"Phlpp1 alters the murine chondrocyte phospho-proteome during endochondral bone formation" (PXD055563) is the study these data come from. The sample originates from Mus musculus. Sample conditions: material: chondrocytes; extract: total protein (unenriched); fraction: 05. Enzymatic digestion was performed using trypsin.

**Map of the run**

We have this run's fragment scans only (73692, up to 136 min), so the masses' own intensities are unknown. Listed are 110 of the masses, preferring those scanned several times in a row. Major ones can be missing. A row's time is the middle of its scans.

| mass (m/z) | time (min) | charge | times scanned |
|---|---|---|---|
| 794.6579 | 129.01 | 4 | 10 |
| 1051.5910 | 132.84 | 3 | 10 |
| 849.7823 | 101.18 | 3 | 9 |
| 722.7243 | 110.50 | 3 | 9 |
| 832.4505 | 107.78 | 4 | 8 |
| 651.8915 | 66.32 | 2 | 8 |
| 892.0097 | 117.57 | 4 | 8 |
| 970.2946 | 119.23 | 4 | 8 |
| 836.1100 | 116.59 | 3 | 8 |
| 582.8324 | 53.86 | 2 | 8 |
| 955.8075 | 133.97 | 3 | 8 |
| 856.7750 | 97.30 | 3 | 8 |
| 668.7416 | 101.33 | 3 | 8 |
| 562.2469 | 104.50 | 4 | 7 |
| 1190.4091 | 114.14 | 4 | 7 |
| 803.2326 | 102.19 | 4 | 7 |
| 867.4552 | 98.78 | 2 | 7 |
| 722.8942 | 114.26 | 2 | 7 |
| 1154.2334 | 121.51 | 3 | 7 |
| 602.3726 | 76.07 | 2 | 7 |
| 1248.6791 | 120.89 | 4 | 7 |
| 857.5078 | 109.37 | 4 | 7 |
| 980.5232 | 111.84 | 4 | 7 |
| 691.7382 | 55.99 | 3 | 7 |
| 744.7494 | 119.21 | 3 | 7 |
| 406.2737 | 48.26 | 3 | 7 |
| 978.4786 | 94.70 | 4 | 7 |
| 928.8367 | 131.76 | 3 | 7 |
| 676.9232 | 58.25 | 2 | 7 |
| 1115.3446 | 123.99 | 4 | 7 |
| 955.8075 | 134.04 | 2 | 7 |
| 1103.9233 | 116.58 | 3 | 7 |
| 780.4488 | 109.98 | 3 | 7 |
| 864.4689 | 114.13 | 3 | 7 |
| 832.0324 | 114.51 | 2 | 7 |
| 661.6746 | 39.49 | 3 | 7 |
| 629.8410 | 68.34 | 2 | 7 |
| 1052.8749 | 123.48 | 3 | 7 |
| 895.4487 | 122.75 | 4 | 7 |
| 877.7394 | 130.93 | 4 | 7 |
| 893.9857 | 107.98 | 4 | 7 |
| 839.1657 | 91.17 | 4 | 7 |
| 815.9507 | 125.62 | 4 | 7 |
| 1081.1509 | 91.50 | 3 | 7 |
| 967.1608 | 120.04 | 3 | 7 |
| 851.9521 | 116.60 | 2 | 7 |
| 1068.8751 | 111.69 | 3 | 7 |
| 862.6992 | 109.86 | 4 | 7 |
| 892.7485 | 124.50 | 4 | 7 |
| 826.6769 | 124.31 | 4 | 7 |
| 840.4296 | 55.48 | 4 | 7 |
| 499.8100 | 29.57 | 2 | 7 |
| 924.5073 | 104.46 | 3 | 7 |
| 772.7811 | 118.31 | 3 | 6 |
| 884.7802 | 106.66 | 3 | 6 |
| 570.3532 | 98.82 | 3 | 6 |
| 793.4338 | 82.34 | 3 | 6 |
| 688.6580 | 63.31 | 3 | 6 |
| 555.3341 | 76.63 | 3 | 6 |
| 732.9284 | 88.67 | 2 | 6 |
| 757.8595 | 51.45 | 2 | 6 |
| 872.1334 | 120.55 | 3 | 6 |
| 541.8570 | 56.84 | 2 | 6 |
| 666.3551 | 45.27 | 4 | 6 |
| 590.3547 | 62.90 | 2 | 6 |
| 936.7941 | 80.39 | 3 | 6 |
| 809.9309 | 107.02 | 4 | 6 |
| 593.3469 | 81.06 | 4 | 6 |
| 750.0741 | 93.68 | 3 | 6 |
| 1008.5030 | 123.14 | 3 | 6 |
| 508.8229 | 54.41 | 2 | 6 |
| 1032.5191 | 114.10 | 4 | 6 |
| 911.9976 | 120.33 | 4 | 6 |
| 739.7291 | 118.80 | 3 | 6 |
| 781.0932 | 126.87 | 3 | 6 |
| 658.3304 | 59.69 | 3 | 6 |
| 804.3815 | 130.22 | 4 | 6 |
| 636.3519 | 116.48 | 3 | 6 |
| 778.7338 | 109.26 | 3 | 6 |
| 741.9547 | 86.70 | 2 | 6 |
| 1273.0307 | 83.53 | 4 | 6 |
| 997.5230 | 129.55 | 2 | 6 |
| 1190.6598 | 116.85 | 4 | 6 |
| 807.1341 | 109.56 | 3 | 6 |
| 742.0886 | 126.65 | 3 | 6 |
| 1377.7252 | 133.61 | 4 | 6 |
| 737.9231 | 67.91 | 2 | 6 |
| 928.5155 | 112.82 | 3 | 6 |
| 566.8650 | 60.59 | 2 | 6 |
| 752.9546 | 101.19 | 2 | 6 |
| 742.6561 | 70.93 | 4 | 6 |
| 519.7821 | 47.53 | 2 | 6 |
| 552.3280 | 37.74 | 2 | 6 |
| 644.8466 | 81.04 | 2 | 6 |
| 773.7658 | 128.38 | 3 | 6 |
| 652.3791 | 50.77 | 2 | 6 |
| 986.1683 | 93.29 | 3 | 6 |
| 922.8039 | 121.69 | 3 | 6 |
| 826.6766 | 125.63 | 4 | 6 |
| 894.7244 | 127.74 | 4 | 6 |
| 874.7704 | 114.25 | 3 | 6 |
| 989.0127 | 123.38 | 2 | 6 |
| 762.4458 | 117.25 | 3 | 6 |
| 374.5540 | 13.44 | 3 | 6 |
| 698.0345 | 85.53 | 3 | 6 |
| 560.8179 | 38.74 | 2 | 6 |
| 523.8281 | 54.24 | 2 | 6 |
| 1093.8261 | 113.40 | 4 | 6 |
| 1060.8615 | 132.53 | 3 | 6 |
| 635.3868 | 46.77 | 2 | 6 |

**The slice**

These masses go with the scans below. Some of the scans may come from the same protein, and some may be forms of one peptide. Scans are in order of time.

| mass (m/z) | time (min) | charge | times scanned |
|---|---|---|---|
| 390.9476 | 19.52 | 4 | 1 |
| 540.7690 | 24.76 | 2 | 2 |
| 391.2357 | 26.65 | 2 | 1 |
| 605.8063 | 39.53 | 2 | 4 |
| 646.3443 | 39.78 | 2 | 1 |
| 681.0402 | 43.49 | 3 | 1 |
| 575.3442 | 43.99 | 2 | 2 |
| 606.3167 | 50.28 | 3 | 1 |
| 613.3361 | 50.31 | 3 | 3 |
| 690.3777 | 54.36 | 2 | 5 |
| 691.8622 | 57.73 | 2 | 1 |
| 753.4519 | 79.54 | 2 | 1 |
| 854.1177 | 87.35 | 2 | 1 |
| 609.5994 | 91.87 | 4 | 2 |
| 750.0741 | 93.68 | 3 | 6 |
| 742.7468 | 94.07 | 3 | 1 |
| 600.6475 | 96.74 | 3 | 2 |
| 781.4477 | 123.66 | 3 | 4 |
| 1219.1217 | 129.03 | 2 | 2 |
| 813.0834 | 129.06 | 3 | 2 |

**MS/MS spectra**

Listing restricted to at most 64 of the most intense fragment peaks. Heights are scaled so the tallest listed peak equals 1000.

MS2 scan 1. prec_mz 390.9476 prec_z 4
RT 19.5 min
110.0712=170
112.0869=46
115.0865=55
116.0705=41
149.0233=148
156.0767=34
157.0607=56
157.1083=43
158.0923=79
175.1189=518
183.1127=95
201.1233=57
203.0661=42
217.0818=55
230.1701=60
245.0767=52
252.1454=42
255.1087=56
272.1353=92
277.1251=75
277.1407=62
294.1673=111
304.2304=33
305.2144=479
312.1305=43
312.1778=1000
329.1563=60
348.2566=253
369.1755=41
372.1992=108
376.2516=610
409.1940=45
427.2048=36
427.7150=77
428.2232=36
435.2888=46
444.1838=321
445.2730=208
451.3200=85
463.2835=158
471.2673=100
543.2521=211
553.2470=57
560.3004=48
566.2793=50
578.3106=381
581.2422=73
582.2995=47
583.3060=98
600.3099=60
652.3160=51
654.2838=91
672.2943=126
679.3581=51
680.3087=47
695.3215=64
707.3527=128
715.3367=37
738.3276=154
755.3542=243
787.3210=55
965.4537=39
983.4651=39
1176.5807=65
Sequence: (+304.21)-ASDEVGDRDHR, probability 0.99
Peak identities:
110.0712	Imm-H
112.0869	Imm-R-NH3
157.1083	y1-H2O
158.0923	y1-NH3
175.1189	y1
203.0661	internal SD
217.0818	internal DE-CO
245.0767	internal DE
272.1353	internal DR
294.1673	y2-H2O
305.2144	whole tag
312.1778	y2
329.1563	internal GDR
348.2566	a1
369.1755	y6-H2O²⁺
376.2516	b1
409.1940	y3-H2O
427.2048	y3
427.7150	y7²⁺
428.2232	internal VGDR
435.2888	a2
444.1838	internal GDRD
445.2730	b2-H2O
463.2835	b2
560.3004	b3-H2O
566.2793	y4-NH3
578.3106	b3
583.3060	y4
679.3581	a4
707.3527	b4
738.3276	y6-NH3
755.3542	y6
965.4537	y8-H2O
983.4651	y8

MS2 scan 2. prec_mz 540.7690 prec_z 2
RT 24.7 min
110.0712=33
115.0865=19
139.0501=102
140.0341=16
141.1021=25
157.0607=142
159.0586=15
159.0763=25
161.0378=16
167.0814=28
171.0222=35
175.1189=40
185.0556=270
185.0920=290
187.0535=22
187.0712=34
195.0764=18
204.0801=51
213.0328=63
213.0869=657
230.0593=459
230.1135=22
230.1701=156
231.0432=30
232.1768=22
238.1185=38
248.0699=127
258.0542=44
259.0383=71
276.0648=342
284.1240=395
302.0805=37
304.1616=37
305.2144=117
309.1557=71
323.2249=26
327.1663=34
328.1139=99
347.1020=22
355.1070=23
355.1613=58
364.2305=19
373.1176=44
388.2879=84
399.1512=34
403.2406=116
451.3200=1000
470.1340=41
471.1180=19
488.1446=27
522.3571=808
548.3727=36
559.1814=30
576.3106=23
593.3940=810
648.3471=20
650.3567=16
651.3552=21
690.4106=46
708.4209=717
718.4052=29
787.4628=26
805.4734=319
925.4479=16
Sequence: C(+57.02)DPDAAK(+304.21), probability 0.98
Peak identities:
159.0763	internal DA-CO
185.0920	internal DP-CO
187.0712	internal DA
213.0869	internal DP
248.0699	a2
258.0542	b2-H2O
276.0648	b2
284.1240	internal PDA
305.2144	whole tag
328.1139	internal DPD
355.1070	b3-H2O
355.1613	internal PDAA
373.1176	b3
399.1512	internal DPDA
403.2406	y5²⁺
451.3200	y1
470.1340	b4-H2O
488.1446	b4
522.3571	y2
559.1814	b5
593.3940	y3
690.4106	y4-H2O
708.4209	y4
787.4628	y5-H2O
805.4734	y5

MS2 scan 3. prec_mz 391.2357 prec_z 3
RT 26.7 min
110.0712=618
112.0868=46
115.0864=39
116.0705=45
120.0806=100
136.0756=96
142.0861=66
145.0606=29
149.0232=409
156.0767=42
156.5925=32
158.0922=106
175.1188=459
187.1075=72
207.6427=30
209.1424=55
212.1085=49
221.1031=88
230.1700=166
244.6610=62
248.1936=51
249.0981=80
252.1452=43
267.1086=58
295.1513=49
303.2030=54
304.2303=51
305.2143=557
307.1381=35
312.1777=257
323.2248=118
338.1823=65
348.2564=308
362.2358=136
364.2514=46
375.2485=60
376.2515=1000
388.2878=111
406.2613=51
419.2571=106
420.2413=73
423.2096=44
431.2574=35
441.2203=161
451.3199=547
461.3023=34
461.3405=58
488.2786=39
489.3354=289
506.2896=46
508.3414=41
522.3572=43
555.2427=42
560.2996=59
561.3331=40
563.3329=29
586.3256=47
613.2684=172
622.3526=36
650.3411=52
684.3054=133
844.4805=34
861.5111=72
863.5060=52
Sequence: (+304.21)-GGSSGAK(+304.21), probability 0.90
Peak identities:
305.2143	whole tag
362.2358	b1
419.2571	b2
451.3199	y1
488.2786	b3-H2O
506.2896	b3
522.3572	y2
650.3411	b5

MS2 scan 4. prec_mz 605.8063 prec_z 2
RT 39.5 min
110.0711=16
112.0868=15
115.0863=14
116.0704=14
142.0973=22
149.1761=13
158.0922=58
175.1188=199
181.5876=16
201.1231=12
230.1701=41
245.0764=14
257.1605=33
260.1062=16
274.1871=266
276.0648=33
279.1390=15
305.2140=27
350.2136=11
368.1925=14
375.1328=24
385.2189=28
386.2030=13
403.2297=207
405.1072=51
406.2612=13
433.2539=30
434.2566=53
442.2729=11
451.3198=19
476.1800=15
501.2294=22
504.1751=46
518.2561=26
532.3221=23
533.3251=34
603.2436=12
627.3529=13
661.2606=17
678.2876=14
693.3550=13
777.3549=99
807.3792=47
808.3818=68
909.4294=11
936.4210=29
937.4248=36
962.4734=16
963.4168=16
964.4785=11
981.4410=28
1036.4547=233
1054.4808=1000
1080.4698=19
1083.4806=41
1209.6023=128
Sequence: (+304.21)-EVC(+57.02)DEVR, probability 0.99
Peak identities:
112.0868	Imm-R-NH3
158.0922	y1-NH3
175.1188	y1
257.1605	y2-NH3
274.1871	y2
305.2140	whole tag
375.1328	internal VC(+57.02)D
385.2189	y3-H2O
386.2030	y3-NH3
403.2297	y3
405.1072	internal C(+57.02)DE
406.2612	a1
434.2566	b1
501.2294	y4-NH3
504.1751	internal VC(+57.02)DE
518.2561	y4
533.3251	b2
661.2606	y5-NH3
678.2876	y5
693.3550	b3
777.3549	y6
808.3818	b4
909.4294	a5
937.4248	b5

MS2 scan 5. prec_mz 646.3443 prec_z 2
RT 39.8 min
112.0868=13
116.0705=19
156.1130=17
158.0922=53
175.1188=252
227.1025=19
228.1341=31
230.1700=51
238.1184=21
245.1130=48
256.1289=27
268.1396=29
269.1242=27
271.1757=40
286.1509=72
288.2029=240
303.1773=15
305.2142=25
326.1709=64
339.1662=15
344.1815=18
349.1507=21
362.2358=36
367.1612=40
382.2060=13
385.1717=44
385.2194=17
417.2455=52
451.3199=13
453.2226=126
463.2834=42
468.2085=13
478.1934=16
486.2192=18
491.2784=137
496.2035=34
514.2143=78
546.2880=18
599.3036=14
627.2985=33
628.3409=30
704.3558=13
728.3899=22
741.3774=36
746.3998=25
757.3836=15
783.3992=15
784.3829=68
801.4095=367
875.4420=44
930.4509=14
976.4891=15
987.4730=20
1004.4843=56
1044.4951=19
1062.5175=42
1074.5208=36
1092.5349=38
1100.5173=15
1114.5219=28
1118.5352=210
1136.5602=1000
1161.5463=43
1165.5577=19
Sequence: (+304.21)-GEPGTEEIR, probability 0.99
Peak identities:
112.0868	Imm-R-NH3
158.0922	y1-NH3
175.1188	y1
238.1184	internal PGT-H2O
256.1289	internal PGT
271.1757	y2-NH3
288.2029	y2
305.2142	whole tag
362.2358	b1
385.1717	internal EPGT
417.2455	y3
463.2834	a2
491.2784	b2
514.2143	internal PGTEE
546.2880	y4
627.2985	internal PGTEEI
704.3558	y6
728.3899	b5-H2O
746.3998	b5
783.3992	y7-H2O
784.3829	y7-NH3
801.4095	y7
875.4420	b6
930.4509	y8
976.4891	a7
1004.4843	b7

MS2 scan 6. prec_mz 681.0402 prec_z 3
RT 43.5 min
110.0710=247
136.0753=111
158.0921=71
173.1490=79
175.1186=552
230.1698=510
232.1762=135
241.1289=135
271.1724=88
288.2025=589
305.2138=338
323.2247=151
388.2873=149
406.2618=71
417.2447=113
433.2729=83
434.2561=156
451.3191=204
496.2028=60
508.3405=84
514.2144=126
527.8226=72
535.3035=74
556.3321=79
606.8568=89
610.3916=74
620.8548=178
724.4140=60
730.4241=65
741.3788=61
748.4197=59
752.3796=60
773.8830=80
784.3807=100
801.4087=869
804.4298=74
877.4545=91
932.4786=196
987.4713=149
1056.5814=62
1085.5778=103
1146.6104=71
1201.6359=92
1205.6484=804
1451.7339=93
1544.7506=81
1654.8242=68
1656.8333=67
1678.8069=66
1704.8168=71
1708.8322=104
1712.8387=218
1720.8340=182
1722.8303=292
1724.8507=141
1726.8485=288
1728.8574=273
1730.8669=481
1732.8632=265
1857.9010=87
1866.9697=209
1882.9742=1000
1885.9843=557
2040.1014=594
Against scan 5, this peptide measures about 749.42 Da heavier. Recurring here: that scan's y1, y2, y3 and y7.
Sequence: (+304.21)-ETSK(+304.21)GEPGTEEIR, probability 0.99
Peak identities:
158.0921	y1-NH3
175.1186	y1
271.1724	y2-NH3
288.2025	y2
305.2138	whole tag
406.2618	a1
417.2447	y3
434.2561	b1
514.2144	internal PGTEE
527.8226	b4²⁺
535.3035	b2
556.3321	b5²⁺
620.8548	b6²⁺
748.4197	b9²⁺
784.3807	y7-NH3
801.4087	y7
804.4298	y12²⁺
877.4545	b11²⁺
987.4713	y9

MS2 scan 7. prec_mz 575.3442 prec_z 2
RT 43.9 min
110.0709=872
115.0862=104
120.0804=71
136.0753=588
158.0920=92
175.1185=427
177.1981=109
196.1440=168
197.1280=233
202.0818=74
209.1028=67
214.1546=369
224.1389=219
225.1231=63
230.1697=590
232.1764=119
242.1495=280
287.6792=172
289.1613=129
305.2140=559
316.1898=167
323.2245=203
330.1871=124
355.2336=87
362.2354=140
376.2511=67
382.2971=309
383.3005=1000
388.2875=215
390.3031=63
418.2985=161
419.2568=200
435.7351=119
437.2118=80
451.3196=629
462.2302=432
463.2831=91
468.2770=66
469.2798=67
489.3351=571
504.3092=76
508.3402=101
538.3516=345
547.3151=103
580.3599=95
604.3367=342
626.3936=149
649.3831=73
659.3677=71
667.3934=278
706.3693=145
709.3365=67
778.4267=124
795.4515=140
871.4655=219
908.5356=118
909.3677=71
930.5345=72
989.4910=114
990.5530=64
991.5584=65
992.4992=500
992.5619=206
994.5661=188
Sequence: QLIQESK(+304.21), probability 0.99
Peak identities:
214.1546	a2
224.1389	b2-H2O
225.1231	b2-NH3
242.1495	b2
305.2140	whole tag
355.2336	b3
451.3196	y1
538.3516	y2
649.3831	y3-H2O
667.3934	y3
778.4267	y4-NH3
795.4515	y4
908.5356	y5

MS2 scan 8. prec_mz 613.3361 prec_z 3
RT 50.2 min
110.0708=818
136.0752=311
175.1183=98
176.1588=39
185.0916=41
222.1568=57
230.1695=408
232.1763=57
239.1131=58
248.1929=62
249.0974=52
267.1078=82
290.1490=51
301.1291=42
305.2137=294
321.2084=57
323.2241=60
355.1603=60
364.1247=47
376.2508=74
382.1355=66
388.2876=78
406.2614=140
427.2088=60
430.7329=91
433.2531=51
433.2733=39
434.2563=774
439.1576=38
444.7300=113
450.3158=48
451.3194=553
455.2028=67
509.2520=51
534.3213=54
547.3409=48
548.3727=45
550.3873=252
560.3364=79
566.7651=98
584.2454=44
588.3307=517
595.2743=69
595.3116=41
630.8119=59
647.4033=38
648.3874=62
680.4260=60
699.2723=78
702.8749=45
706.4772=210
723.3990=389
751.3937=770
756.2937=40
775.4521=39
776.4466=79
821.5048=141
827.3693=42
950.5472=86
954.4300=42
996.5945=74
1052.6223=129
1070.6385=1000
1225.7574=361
Sequence: (+304.21)-EPGYHEN(+0.98)GVVK(+304.21), probability 0.99
Peak identities:
110.0708	Imm-H
136.0752	Imm-Y
239.1131	internal HE-CO
249.0974	internal HE-H2O
267.1078	internal HE
301.1291	internal YH
305.2137	whole tag
364.1247	internal HEN(+0.98)-H2O
382.1355	internal HEN(+0.98)
406.2614	a1
434.2563	b1
439.1576	internal HEN(+0.98)G
444.7300	b5²⁺
451.3194	y1
455.2028	internal PGYH
509.2520	b6²⁺
550.3873	y2
560.3364	a3
566.7651	b7²⁺
584.2454	internal PGYHE
588.3307	b3
595.2743	b8²⁺
699.2723	internal PGYHEN(+0.98)
702.8749	y10²⁺
706.4772	y4
723.3990	a4
751.3937	b4
821.5048	y5
950.5472	y6

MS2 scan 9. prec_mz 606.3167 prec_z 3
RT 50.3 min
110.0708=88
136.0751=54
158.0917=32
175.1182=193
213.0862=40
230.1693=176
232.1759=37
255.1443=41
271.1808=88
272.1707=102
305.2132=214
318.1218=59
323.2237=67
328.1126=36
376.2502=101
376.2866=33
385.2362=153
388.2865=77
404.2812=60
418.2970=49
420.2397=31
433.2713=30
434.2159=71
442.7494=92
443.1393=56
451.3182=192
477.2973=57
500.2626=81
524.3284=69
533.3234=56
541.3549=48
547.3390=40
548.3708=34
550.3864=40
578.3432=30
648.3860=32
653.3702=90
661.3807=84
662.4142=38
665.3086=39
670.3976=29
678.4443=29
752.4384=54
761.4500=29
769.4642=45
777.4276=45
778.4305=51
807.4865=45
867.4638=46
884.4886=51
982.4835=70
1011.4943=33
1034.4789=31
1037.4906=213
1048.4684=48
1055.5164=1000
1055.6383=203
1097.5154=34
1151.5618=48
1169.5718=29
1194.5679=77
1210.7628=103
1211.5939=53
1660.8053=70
Sequence: (+304.21)-ATEPDDDVELRPR, probability 0.99
Peak identities:
158.0917	y1-NH3
175.1182	y1
255.1443	y2-NH3
271.1808	y4²⁺
272.1707	y2
305.2132	whole tag
328.1126	internal PDD
376.2502	b1
385.2362	y6²⁺
442.7494	y7²⁺
443.1393	internal PDDD
477.2973	b2
500.2626	y8²⁺
524.3284	y4-NH3
541.3549	y4
578.3432	a3
653.3702	y5-NH3
670.3976	y5
752.4384	y6-NH3
769.4642	y6
867.4638	y7-NH3
884.4886	y7
982.4835	y8-NH3
1048.4684	b7
1097.5154	y9-NH3
1194.5679	y10-NH3
1211.5939	y10

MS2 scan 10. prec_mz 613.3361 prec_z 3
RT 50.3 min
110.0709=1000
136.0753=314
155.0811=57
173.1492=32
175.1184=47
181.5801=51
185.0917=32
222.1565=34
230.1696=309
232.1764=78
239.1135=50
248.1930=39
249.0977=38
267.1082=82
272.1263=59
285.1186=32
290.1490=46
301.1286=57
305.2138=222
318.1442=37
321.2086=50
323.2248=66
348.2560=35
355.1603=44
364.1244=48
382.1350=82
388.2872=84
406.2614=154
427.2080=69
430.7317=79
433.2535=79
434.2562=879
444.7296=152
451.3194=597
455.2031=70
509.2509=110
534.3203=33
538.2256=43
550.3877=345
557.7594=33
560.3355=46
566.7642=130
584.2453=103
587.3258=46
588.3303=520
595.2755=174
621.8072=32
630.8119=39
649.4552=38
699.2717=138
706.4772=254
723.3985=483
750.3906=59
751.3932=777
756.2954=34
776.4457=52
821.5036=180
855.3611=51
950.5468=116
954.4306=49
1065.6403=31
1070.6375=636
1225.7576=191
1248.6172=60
Same precursor as scan 8 and at about the same time. Recurring here: scan 8's b6²⁺, b7²⁺, b8²⁺, y1, y2, y4, y5 and y6.
Sequence: (+304.21)-EPGYHEN(+0.98)GVVK(+304.21), probability 0.99
Peak identities:
110.0709	Imm-H
136.0753	Imm-Y
155.0811	internal PG
239.1135	internal HE-CO
249.0977	internal HE-H2O
267.1082	internal HE
272.1263	internal N(+0.98)GV
301.1286	internal YH
305.2138	whole tag
318.1442	internal PGY
364.1244	internal HEN(+0.98)-H2O
382.1350	internal HEN(+0.98)
406.2614	a1
434.2562	b1
444.7296	b5²⁺
451.3194	y1
455.2031	internal PGYH
509.2509	b6²⁺
550.3877	y2
557.7594	b7-H2O²⁺
560.3355	a3
566.7642	b7²⁺
584.2453	internal PGYHE
588.3303	b3
595.2755	b8²⁺
649.4552	y3
699.2717	internal PGYHEN(+0.98)
706.4772	y4
723.3985	a4
751.3932	b4
821.5036	y5
950.5468	y6

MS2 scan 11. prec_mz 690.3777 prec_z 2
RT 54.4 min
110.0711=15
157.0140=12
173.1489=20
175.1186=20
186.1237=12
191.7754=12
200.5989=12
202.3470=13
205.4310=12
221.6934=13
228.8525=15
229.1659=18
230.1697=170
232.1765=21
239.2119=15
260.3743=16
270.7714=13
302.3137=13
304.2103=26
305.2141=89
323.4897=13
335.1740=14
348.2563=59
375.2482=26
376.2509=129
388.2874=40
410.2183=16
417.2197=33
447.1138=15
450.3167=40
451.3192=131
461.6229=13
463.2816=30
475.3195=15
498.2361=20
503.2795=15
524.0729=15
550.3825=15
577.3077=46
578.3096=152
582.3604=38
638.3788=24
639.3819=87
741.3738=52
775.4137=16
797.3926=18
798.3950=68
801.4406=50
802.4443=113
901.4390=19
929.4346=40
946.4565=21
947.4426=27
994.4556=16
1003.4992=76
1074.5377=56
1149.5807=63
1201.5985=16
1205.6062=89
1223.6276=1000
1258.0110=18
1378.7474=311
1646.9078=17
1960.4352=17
Sequence: (+304.21)-ASDYGMK(+304.21), probability 0.99
Peak identities:
305.2141	whole tag
348.2563	a1
376.2509	b1
451.3192	y1
463.2816	b2
578.3096	b3
582.3604	y2
639.3819	y3
741.3738	b4
798.3950	b5
802.4443	y4
901.4390	a6
929.4346	b6

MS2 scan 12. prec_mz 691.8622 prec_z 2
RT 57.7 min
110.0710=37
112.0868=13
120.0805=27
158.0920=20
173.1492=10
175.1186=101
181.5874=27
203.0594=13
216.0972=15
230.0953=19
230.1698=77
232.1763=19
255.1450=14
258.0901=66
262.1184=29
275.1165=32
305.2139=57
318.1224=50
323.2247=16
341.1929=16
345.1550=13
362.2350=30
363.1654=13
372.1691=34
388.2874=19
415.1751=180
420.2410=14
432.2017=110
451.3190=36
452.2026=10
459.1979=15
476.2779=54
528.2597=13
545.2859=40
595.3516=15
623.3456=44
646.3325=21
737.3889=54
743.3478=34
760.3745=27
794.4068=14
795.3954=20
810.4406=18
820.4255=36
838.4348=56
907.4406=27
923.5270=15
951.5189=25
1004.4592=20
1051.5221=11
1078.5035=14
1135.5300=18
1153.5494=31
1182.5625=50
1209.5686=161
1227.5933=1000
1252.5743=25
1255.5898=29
Sequence: (+304.21)-GNFNTLPC(+57.02)R, probability 0.99
Peak identities:
112.0868	Imm-R-NH3
120.0805	Imm-F
158.0920	y1-NH3
175.1186	y1
305.2139	whole tag
318.1224	y2-NH3
345.1550	internal FNT-H2O
362.2350	b1
363.1654	internal FNT
415.1751	y3-NH3
432.2017	y3
476.2779	b2
528.2597	y4-NH3
545.2859	y4
595.3516	a3
623.3456	b3
646.3325	y5
737.3889	b4
743.3478	y6-NH3
760.3745	y6
810.4406	a5
820.4255	b5-H2O
838.4348	b5
907.4406	y7
923.5270	a6
951.5189	b6
1004.4592	y8-NH3

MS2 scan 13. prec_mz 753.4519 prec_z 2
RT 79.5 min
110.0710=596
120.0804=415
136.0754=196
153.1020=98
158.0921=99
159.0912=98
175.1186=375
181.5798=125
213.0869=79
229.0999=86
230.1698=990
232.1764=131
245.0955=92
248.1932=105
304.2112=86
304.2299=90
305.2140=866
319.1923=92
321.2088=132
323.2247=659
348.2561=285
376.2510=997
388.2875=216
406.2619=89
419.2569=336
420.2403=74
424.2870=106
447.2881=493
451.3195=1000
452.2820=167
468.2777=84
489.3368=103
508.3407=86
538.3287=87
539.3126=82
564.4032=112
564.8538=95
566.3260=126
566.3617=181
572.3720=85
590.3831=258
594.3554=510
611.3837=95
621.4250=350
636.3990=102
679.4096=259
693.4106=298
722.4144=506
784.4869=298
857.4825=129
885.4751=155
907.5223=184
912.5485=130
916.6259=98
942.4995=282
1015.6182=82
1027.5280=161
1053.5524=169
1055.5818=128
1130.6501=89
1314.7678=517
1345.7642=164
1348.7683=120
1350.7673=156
Sequence: (+304.21)-AAFQYGIK(+304.21), probability 0.99
Peak identities:
120.0804	Imm-F
136.0754	Imm-Y
305.2140	whole tag
348.2561	a1
376.2510	b1
447.2881	b2
451.3195	y1
564.4032	y2
566.3617	a3
594.3554	b3
621.4250	y3
722.4144	b4
784.4869	y4
857.4825	a5
885.4751	b5
912.5485	y5
942.4995	b6
1055.5818	b7
1130.6501	y7

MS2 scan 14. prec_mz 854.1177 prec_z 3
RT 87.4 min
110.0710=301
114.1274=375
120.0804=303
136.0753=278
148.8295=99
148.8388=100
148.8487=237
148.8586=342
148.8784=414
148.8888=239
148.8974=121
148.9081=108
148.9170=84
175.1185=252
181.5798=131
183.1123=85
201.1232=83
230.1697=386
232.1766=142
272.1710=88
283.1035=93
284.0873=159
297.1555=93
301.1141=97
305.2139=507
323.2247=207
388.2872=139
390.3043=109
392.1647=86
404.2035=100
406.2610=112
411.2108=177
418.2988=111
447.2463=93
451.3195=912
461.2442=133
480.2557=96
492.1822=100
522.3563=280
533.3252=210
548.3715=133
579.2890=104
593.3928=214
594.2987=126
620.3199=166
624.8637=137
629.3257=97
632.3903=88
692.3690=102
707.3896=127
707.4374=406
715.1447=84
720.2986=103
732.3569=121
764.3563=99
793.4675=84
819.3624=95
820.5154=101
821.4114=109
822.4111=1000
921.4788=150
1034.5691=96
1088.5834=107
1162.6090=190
Sequence: no reliable match

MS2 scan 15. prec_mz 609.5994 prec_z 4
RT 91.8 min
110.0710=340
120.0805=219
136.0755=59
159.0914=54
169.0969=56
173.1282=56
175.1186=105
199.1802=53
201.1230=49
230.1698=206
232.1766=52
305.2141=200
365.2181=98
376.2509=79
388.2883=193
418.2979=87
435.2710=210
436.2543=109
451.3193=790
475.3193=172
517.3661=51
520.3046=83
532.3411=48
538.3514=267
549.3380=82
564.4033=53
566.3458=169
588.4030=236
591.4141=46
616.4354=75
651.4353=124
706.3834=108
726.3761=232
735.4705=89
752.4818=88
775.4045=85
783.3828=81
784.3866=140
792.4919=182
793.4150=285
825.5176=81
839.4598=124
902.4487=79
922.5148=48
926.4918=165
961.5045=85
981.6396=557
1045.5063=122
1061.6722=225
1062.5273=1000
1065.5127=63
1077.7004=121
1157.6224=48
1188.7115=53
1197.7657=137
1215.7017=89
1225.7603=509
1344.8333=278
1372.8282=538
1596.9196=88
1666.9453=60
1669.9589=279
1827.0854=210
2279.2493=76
Sequence: (+304.21)-MIK(+304.21)PFFHSLC(+57.02)DK(+304.21), probability 0.99
Peak identities:
110.0710	Imm-H
120.0805	Imm-F
305.2141	whole tag
436.2543	b1
451.3193	y1
549.3380	b2
566.3458	y2
726.3761	y3
839.4598	y4
926.4918	y5
981.6396	b3
1061.6722	b4-NH3
1197.7657	a5
1225.7603	b5
1344.8333	a6
1372.8282	b6
1596.9196	b8
Probable second peptide in the scan: (+304.21)-SQWSPALTISK(+304.21)/3 at m/z 609.36, with b2 520.3046, y2 538.3514, y3 651.4353, b3 706.3834, y4 752.4818, b4 793.4150, b6 961.5045

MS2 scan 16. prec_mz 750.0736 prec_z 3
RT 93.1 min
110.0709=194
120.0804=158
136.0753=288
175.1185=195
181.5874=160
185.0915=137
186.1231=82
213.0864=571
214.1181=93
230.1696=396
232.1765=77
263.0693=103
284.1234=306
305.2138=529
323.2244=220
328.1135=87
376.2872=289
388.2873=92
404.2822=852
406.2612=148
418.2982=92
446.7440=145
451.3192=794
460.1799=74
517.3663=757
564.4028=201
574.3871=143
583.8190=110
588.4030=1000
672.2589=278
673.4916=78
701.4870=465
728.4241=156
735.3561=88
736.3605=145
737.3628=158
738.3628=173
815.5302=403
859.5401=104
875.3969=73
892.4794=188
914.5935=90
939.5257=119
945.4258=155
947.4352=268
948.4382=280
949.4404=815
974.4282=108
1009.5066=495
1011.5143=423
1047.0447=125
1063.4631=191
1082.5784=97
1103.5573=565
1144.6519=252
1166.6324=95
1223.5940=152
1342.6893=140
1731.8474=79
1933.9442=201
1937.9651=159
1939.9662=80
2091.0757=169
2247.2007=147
Sequence: (+304.21)-VIAINVDDPDAANYK(+304.21) plus a sodium ion in place of a proton (+21.982 Da), site not determined, probability 0.90
Peak identities:
136.0753	Imm-Y
284.1234	internal PDA
305.2138	whole tag
376.2872	a1
404.2822	b1
451.3192	y1
517.3663	b2
588.4030	b3
673.4916	a4
701.4870	b4
728.4241	y3
815.5302	b5
914.5935	b6
1082.5784	y7
1166.6324	b8
1731.8474	y13

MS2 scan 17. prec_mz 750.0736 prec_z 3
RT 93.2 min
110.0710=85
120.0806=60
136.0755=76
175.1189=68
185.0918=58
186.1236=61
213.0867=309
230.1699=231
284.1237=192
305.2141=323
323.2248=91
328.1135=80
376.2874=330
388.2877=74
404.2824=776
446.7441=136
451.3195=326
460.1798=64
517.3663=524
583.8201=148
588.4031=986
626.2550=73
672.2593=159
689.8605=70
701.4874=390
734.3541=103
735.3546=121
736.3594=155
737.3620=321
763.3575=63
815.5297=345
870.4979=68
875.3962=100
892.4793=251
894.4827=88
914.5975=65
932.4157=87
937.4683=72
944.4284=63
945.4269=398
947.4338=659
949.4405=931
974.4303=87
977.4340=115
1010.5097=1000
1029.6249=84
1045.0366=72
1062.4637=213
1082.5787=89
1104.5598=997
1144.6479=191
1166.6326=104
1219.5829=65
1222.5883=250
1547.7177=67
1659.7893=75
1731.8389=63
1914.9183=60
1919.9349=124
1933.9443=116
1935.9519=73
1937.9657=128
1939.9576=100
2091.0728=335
Same precursor as scan 16 and at about the same time. Shared peaks include scan 16's b3, b4, b5, b6, b8, y1, y7 and y13.
Sequence: (+304.21)-VIAINVDDPDAANYK(+304.21) with a sodium ion in place of a proton (+21.982 Da) (unlocalised), probability 0.90
Peak identities:
136.0755	Imm-Y
284.1237	internal PDA
305.2141	whole tag
376.2874	a1
404.2824	b1
451.3195	y1
517.3663	b2
588.4031	b3
701.4874	b4
815.5297	b5
870.4979	y5
914.5975	b6
1029.6249	b7
1082.5787	y7
1166.6326	b8
1219.5829	y8
1547.7177	y11
1731.8389	y13

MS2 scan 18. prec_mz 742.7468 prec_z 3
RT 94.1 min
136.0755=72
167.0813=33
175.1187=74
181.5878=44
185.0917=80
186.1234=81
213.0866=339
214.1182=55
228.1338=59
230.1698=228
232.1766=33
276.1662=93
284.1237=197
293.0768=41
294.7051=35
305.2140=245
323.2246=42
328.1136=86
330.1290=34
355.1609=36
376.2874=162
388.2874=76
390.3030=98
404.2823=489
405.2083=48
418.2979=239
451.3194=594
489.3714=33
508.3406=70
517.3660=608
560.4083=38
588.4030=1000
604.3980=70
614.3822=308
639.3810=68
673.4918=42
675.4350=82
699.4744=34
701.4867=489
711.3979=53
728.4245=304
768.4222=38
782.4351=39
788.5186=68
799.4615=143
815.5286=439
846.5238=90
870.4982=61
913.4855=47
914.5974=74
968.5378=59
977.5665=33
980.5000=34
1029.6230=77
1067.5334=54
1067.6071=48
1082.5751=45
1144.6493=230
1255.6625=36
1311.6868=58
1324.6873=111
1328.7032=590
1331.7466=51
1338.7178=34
Relative to scan 16, this peptide measures about 21.98 Da lighter. The peaks in common include that scan's b2, b3, b4, b5, b6, y1, y3 and y7. Shifted by that mass: scan 16's b8 to 1144.6493.
Sequence: (+304.21)-VIAINVDDPDAANYK(+304.21), probability 0.99
Peak identities:
136.0755	Imm-Y
185.0917	internal DP-CO
186.1234	internal NV-CO
213.0866	internal DP
214.1182	internal NV
228.1338	internal IN
284.1237	internal PDA
305.2140	whole tag
328.1136	internal DDP
330.1290	internal VDD
355.1609	internal PDAA
376.2874	a1
404.2823	b1
451.3194	y1
489.3714	a2
517.3660	b2
560.4083	a3
588.4030	b3
614.3822	y2
673.4918	a4
701.4867	b4
711.3979	y3-NH3
728.4245	y3
782.4351	y4-NH3
799.4615	y4
815.5286	b5
870.4982	y5
914.5974	b6
1029.6230	b7
1082.5751	y7
1144.6493	b8
1338.7178	b10-H2O

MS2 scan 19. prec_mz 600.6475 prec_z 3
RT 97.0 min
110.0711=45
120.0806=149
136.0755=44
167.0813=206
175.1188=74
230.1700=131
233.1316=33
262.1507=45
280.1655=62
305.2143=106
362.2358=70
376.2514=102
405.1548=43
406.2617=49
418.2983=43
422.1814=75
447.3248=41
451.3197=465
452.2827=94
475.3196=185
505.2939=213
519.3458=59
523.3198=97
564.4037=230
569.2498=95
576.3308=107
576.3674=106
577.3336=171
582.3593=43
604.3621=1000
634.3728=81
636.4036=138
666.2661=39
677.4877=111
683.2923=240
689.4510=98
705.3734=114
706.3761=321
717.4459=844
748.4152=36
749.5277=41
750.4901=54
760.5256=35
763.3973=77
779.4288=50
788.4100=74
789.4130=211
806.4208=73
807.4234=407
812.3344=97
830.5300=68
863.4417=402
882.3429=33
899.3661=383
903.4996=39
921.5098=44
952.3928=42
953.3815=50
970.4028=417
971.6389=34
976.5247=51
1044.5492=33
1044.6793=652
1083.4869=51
Sequence: (+304.21)-GLELIASENFC(+57.02)SR, probability 0.99
Peak identities:
120.0806	Imm-F
175.1188	y1
262.1507	y2
305.2143	whole tag
362.2358	b1
405.1548	y3-NH3
422.1814	y3
447.3248	a2
475.3196	b2
569.2498	y4
576.3674	a3
604.3621	b3
666.2661	y5-NH3
683.2923	y5
689.4510	a4
717.4459	b4
812.3344	y6
830.5300	b5
882.3429	y7-NH3
899.3661	y7
952.3928	y8-H2O
953.3815	y8-NH3
970.4028	y8
1083.4869	y9
Probable second peptide in the scan: (+304.21)-TLDNDIM(+15.99)LIK(+304.21)/3 at m/z 600.69, with y1 451.3197, b2 519.3458, y2 564.4037, b3 634.3728, y3 677.4877, b4 748.4152, b5 863.4417, b6 976.5247

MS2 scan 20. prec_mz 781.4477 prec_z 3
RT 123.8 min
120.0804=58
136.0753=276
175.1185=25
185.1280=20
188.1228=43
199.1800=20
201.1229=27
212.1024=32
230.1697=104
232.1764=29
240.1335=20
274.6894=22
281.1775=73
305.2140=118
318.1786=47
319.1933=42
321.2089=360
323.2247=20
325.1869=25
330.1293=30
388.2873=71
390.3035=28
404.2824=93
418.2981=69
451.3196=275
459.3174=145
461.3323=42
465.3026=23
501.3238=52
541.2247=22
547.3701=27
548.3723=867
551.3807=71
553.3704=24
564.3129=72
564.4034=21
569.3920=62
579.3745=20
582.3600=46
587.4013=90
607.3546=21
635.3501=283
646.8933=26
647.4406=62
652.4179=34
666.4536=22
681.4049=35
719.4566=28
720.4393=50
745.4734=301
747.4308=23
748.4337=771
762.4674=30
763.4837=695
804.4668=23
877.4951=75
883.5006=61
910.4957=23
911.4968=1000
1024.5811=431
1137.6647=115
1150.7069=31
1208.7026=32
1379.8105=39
Sequence: (+304.21)-VC(+57.02)ALYILAGTVDDVPK(+304.21), probability 0.99
Peak identities:
136.0753	Imm-Y
185.1280	internal AL
201.1229	internal TV
274.6894	y2²⁺
305.2140	whole tag
330.1293	internal VDD
404.2824	b1
451.3196	y1
548.3723	y2
564.3129	b2
607.3546	a3
635.3501	b3
647.4406	y3
720.4393	a4
748.4337	b4
762.4674	y4
877.4951	y5
883.5006	a5
911.4968	b5
1024.5811	b6
1137.6647	b7
1208.7026	b8

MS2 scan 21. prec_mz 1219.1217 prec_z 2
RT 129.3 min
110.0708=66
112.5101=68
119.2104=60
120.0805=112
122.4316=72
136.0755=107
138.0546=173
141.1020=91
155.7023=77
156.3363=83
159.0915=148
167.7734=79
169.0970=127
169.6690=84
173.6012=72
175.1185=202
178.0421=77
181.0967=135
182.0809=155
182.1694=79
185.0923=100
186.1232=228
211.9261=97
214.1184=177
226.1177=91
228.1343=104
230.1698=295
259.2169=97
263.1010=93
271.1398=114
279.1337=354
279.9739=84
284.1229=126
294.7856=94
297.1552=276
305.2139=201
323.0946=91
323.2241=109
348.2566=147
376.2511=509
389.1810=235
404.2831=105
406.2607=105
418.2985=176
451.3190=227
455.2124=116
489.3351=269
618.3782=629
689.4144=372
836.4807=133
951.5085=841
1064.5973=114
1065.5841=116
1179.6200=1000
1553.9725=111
Sequence: (+304.21)-ALEAFDLDPAQWGVNVQPY, probability 0.99
Peak identities:
120.0805	Imm-F
136.0755	Imm-Y
141.1020	internal PA-CO
159.0915	Imm-W
169.0970	internal PA
182.0809	y1
186.1232	internal VN-CO
214.1184	internal VN
226.1177	internal QP
228.1343	internal VQ
263.1010	internal FD
271.1398	internal GVN
279.1337	y2
284.1229	internal DPA
297.1552	internal PAQ
305.2139	whole tag
348.2566	a1
376.2511	b1
389.1810	y3-H2O
489.3351	b2
618.3782	b3
689.4144	b4
836.4807	b5
951.5085	b6
1064.5973	b7
1179.6200	b8

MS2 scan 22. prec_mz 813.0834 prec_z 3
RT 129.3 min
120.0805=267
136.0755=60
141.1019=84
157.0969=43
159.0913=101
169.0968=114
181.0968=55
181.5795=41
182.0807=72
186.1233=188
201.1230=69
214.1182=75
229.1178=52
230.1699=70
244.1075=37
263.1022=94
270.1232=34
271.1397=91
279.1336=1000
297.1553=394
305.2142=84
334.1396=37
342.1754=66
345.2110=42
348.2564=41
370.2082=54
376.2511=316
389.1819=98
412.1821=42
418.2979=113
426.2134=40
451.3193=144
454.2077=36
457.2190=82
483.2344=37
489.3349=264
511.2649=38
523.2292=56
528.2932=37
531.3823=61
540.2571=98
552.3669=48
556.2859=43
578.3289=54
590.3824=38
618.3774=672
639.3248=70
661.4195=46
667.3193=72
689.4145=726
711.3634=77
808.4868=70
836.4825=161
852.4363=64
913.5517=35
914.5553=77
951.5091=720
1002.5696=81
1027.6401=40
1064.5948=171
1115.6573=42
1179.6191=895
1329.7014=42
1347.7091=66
The same neutral mass as scan 21, in a different charge state and at about the same time. Shared peaks include scan 21's b3, b4, b5, b6, b7, b8, y1 and y2.
Sequence: (+304.21)-ALEAFDLDPAQWGVNVQPY, probability 0.99
Peak identities:
120.0805	Imm-F
136.0755	Imm-Y
141.1019	internal PA-CO
157.0969	internal GV
159.0913	Imm-W
169.0968	internal PA
182.0807	y1
186.1233	internal VN-CO
201.1230	internal DL-CO
214.1182	internal VN
229.1178	internal DL
244.1075	internal WG
263.1022	internal FD
271.1397	internal GVN
279.1336	y2
297.1553	internal PAQ
305.2142	whole tag
334.1396	internal AFD
342.1754	internal NVQ
348.2564	a1
370.2082	internal GVNV
376.2511	b1
389.1819	y3-H2O
412.1821	internal DPAQ
457.2190	internal WGVN
483.2344	internal PAQW
489.3349	b2
540.2571	internal PAQWG
590.3824	a3
618.3774	b3
639.3248	internal PAQWGV
661.4195	a4
689.4145	b4
808.4868	a5
836.4825	b5
951.5091	b6
1064.5948	b7
1179.6191	b8
1329.7014	b10-H2O
1347.7091	b10

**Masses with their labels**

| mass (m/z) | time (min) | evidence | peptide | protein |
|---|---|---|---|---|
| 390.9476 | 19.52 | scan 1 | (+304.21)-ASDEVGDRDHR | Txlna |
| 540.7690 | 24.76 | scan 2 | C(+57.02)DPDAAK(+304.21) | Ppa1 |
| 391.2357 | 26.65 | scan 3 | (+304.21)-GGSSGAK(+304.21) | Rpl23 |
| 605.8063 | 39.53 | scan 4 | (+304.21)-EVC(+57.02)DEVR | Shmt2 |
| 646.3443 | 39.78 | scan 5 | (+304.21)-GEPGTEEIR | Txlna |
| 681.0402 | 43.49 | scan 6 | (+304.21)-ETSK(+304.21)GEPGTEEIR | Txlna |
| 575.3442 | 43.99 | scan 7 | QLIQESK(+304.21) | Ik |
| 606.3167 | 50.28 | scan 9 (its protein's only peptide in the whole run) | (+304.21)-ATEPDDDVELRPR | Eif2ak3 (rests on one peptide) |
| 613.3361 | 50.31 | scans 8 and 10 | (+304.21)-EPGYHEN(+0.98)GVVK(+304.21) | Tram2 |
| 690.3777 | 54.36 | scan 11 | (+304.21)-ASDYGMK(+304.21) | Mlec |
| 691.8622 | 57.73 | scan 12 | (+304.21)-GNFNTLPC(+57.02)R | Tram2 |
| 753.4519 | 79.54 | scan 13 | (+304.21)-AAFQYGIK(+304.21) | Ik |
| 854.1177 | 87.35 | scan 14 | unknown | - |
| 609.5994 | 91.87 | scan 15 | (+304.21)-MIK(+304.21)PFFHSLC(+57.02)DK(+304.21) | Txn |
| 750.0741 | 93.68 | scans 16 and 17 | (+304.21)-VIAINVDDPDAANYK(+304.21) with a sodium ion in place of a proton (+21.982 Da); the site is not settled | Ppa1 |
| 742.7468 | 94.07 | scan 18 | (+304.21)-VIAINVDDPDAANYK(+304.21) | Ppa1 |
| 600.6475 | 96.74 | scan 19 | (+304.21)-GLELIASENFC(+57.02)SR | Shmt2 |
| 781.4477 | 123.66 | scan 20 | (+304.21)-VC(+57.02)ALYILAGTVDDVPK(+304.21) | Mlec |
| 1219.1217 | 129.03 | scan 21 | (+304.21)-ALEAFDLDPAQWGVNVQPY | Shmt2 |
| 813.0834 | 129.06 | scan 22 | (+304.21)-ALEAFDLDPAQWGVNVQPY | Shmt2 |

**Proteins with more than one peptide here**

- Scans 1, 5 and 6: 3 peptides of Alpha-taxilin (Txlna, Q6PAM1). These scans cover residues 134-157 of its 554 residues.
- Scans 2, 16, 17 and 18: 2 peptides of Inorganic pyrophosphatase (Ppa1, Q9D819). These scans cover residues 156-170 and 254-260 of its 289 residues.
- Scans 4, 19, 21 and 22: 3 peptides of Serine hydroxymethyltransferase, mitochondrial (Shmt2, Q9CZN7). These scans cover residues 70-82, 123-141 and 239-245 of its 504 residues.
- Scans 7 and 13: 2 peptides of Protein Red (Ik, Q9Z1M8). These scans cover residues 145-151 and 502-509 of its 557 residues.
- Scans 8, 10 and 12: 2 peptides of Translocating chain-associated membrane protein 2 (Tram2, Q924Z5). These scans cover residues 284-292 and 345-355 of its 370 residues.
- Scans 11 and 20: 2 peptides of Malectin (Mlec, Q6ZQI3). These scans cover residues 78-84 and 204-219 of its 291 residues.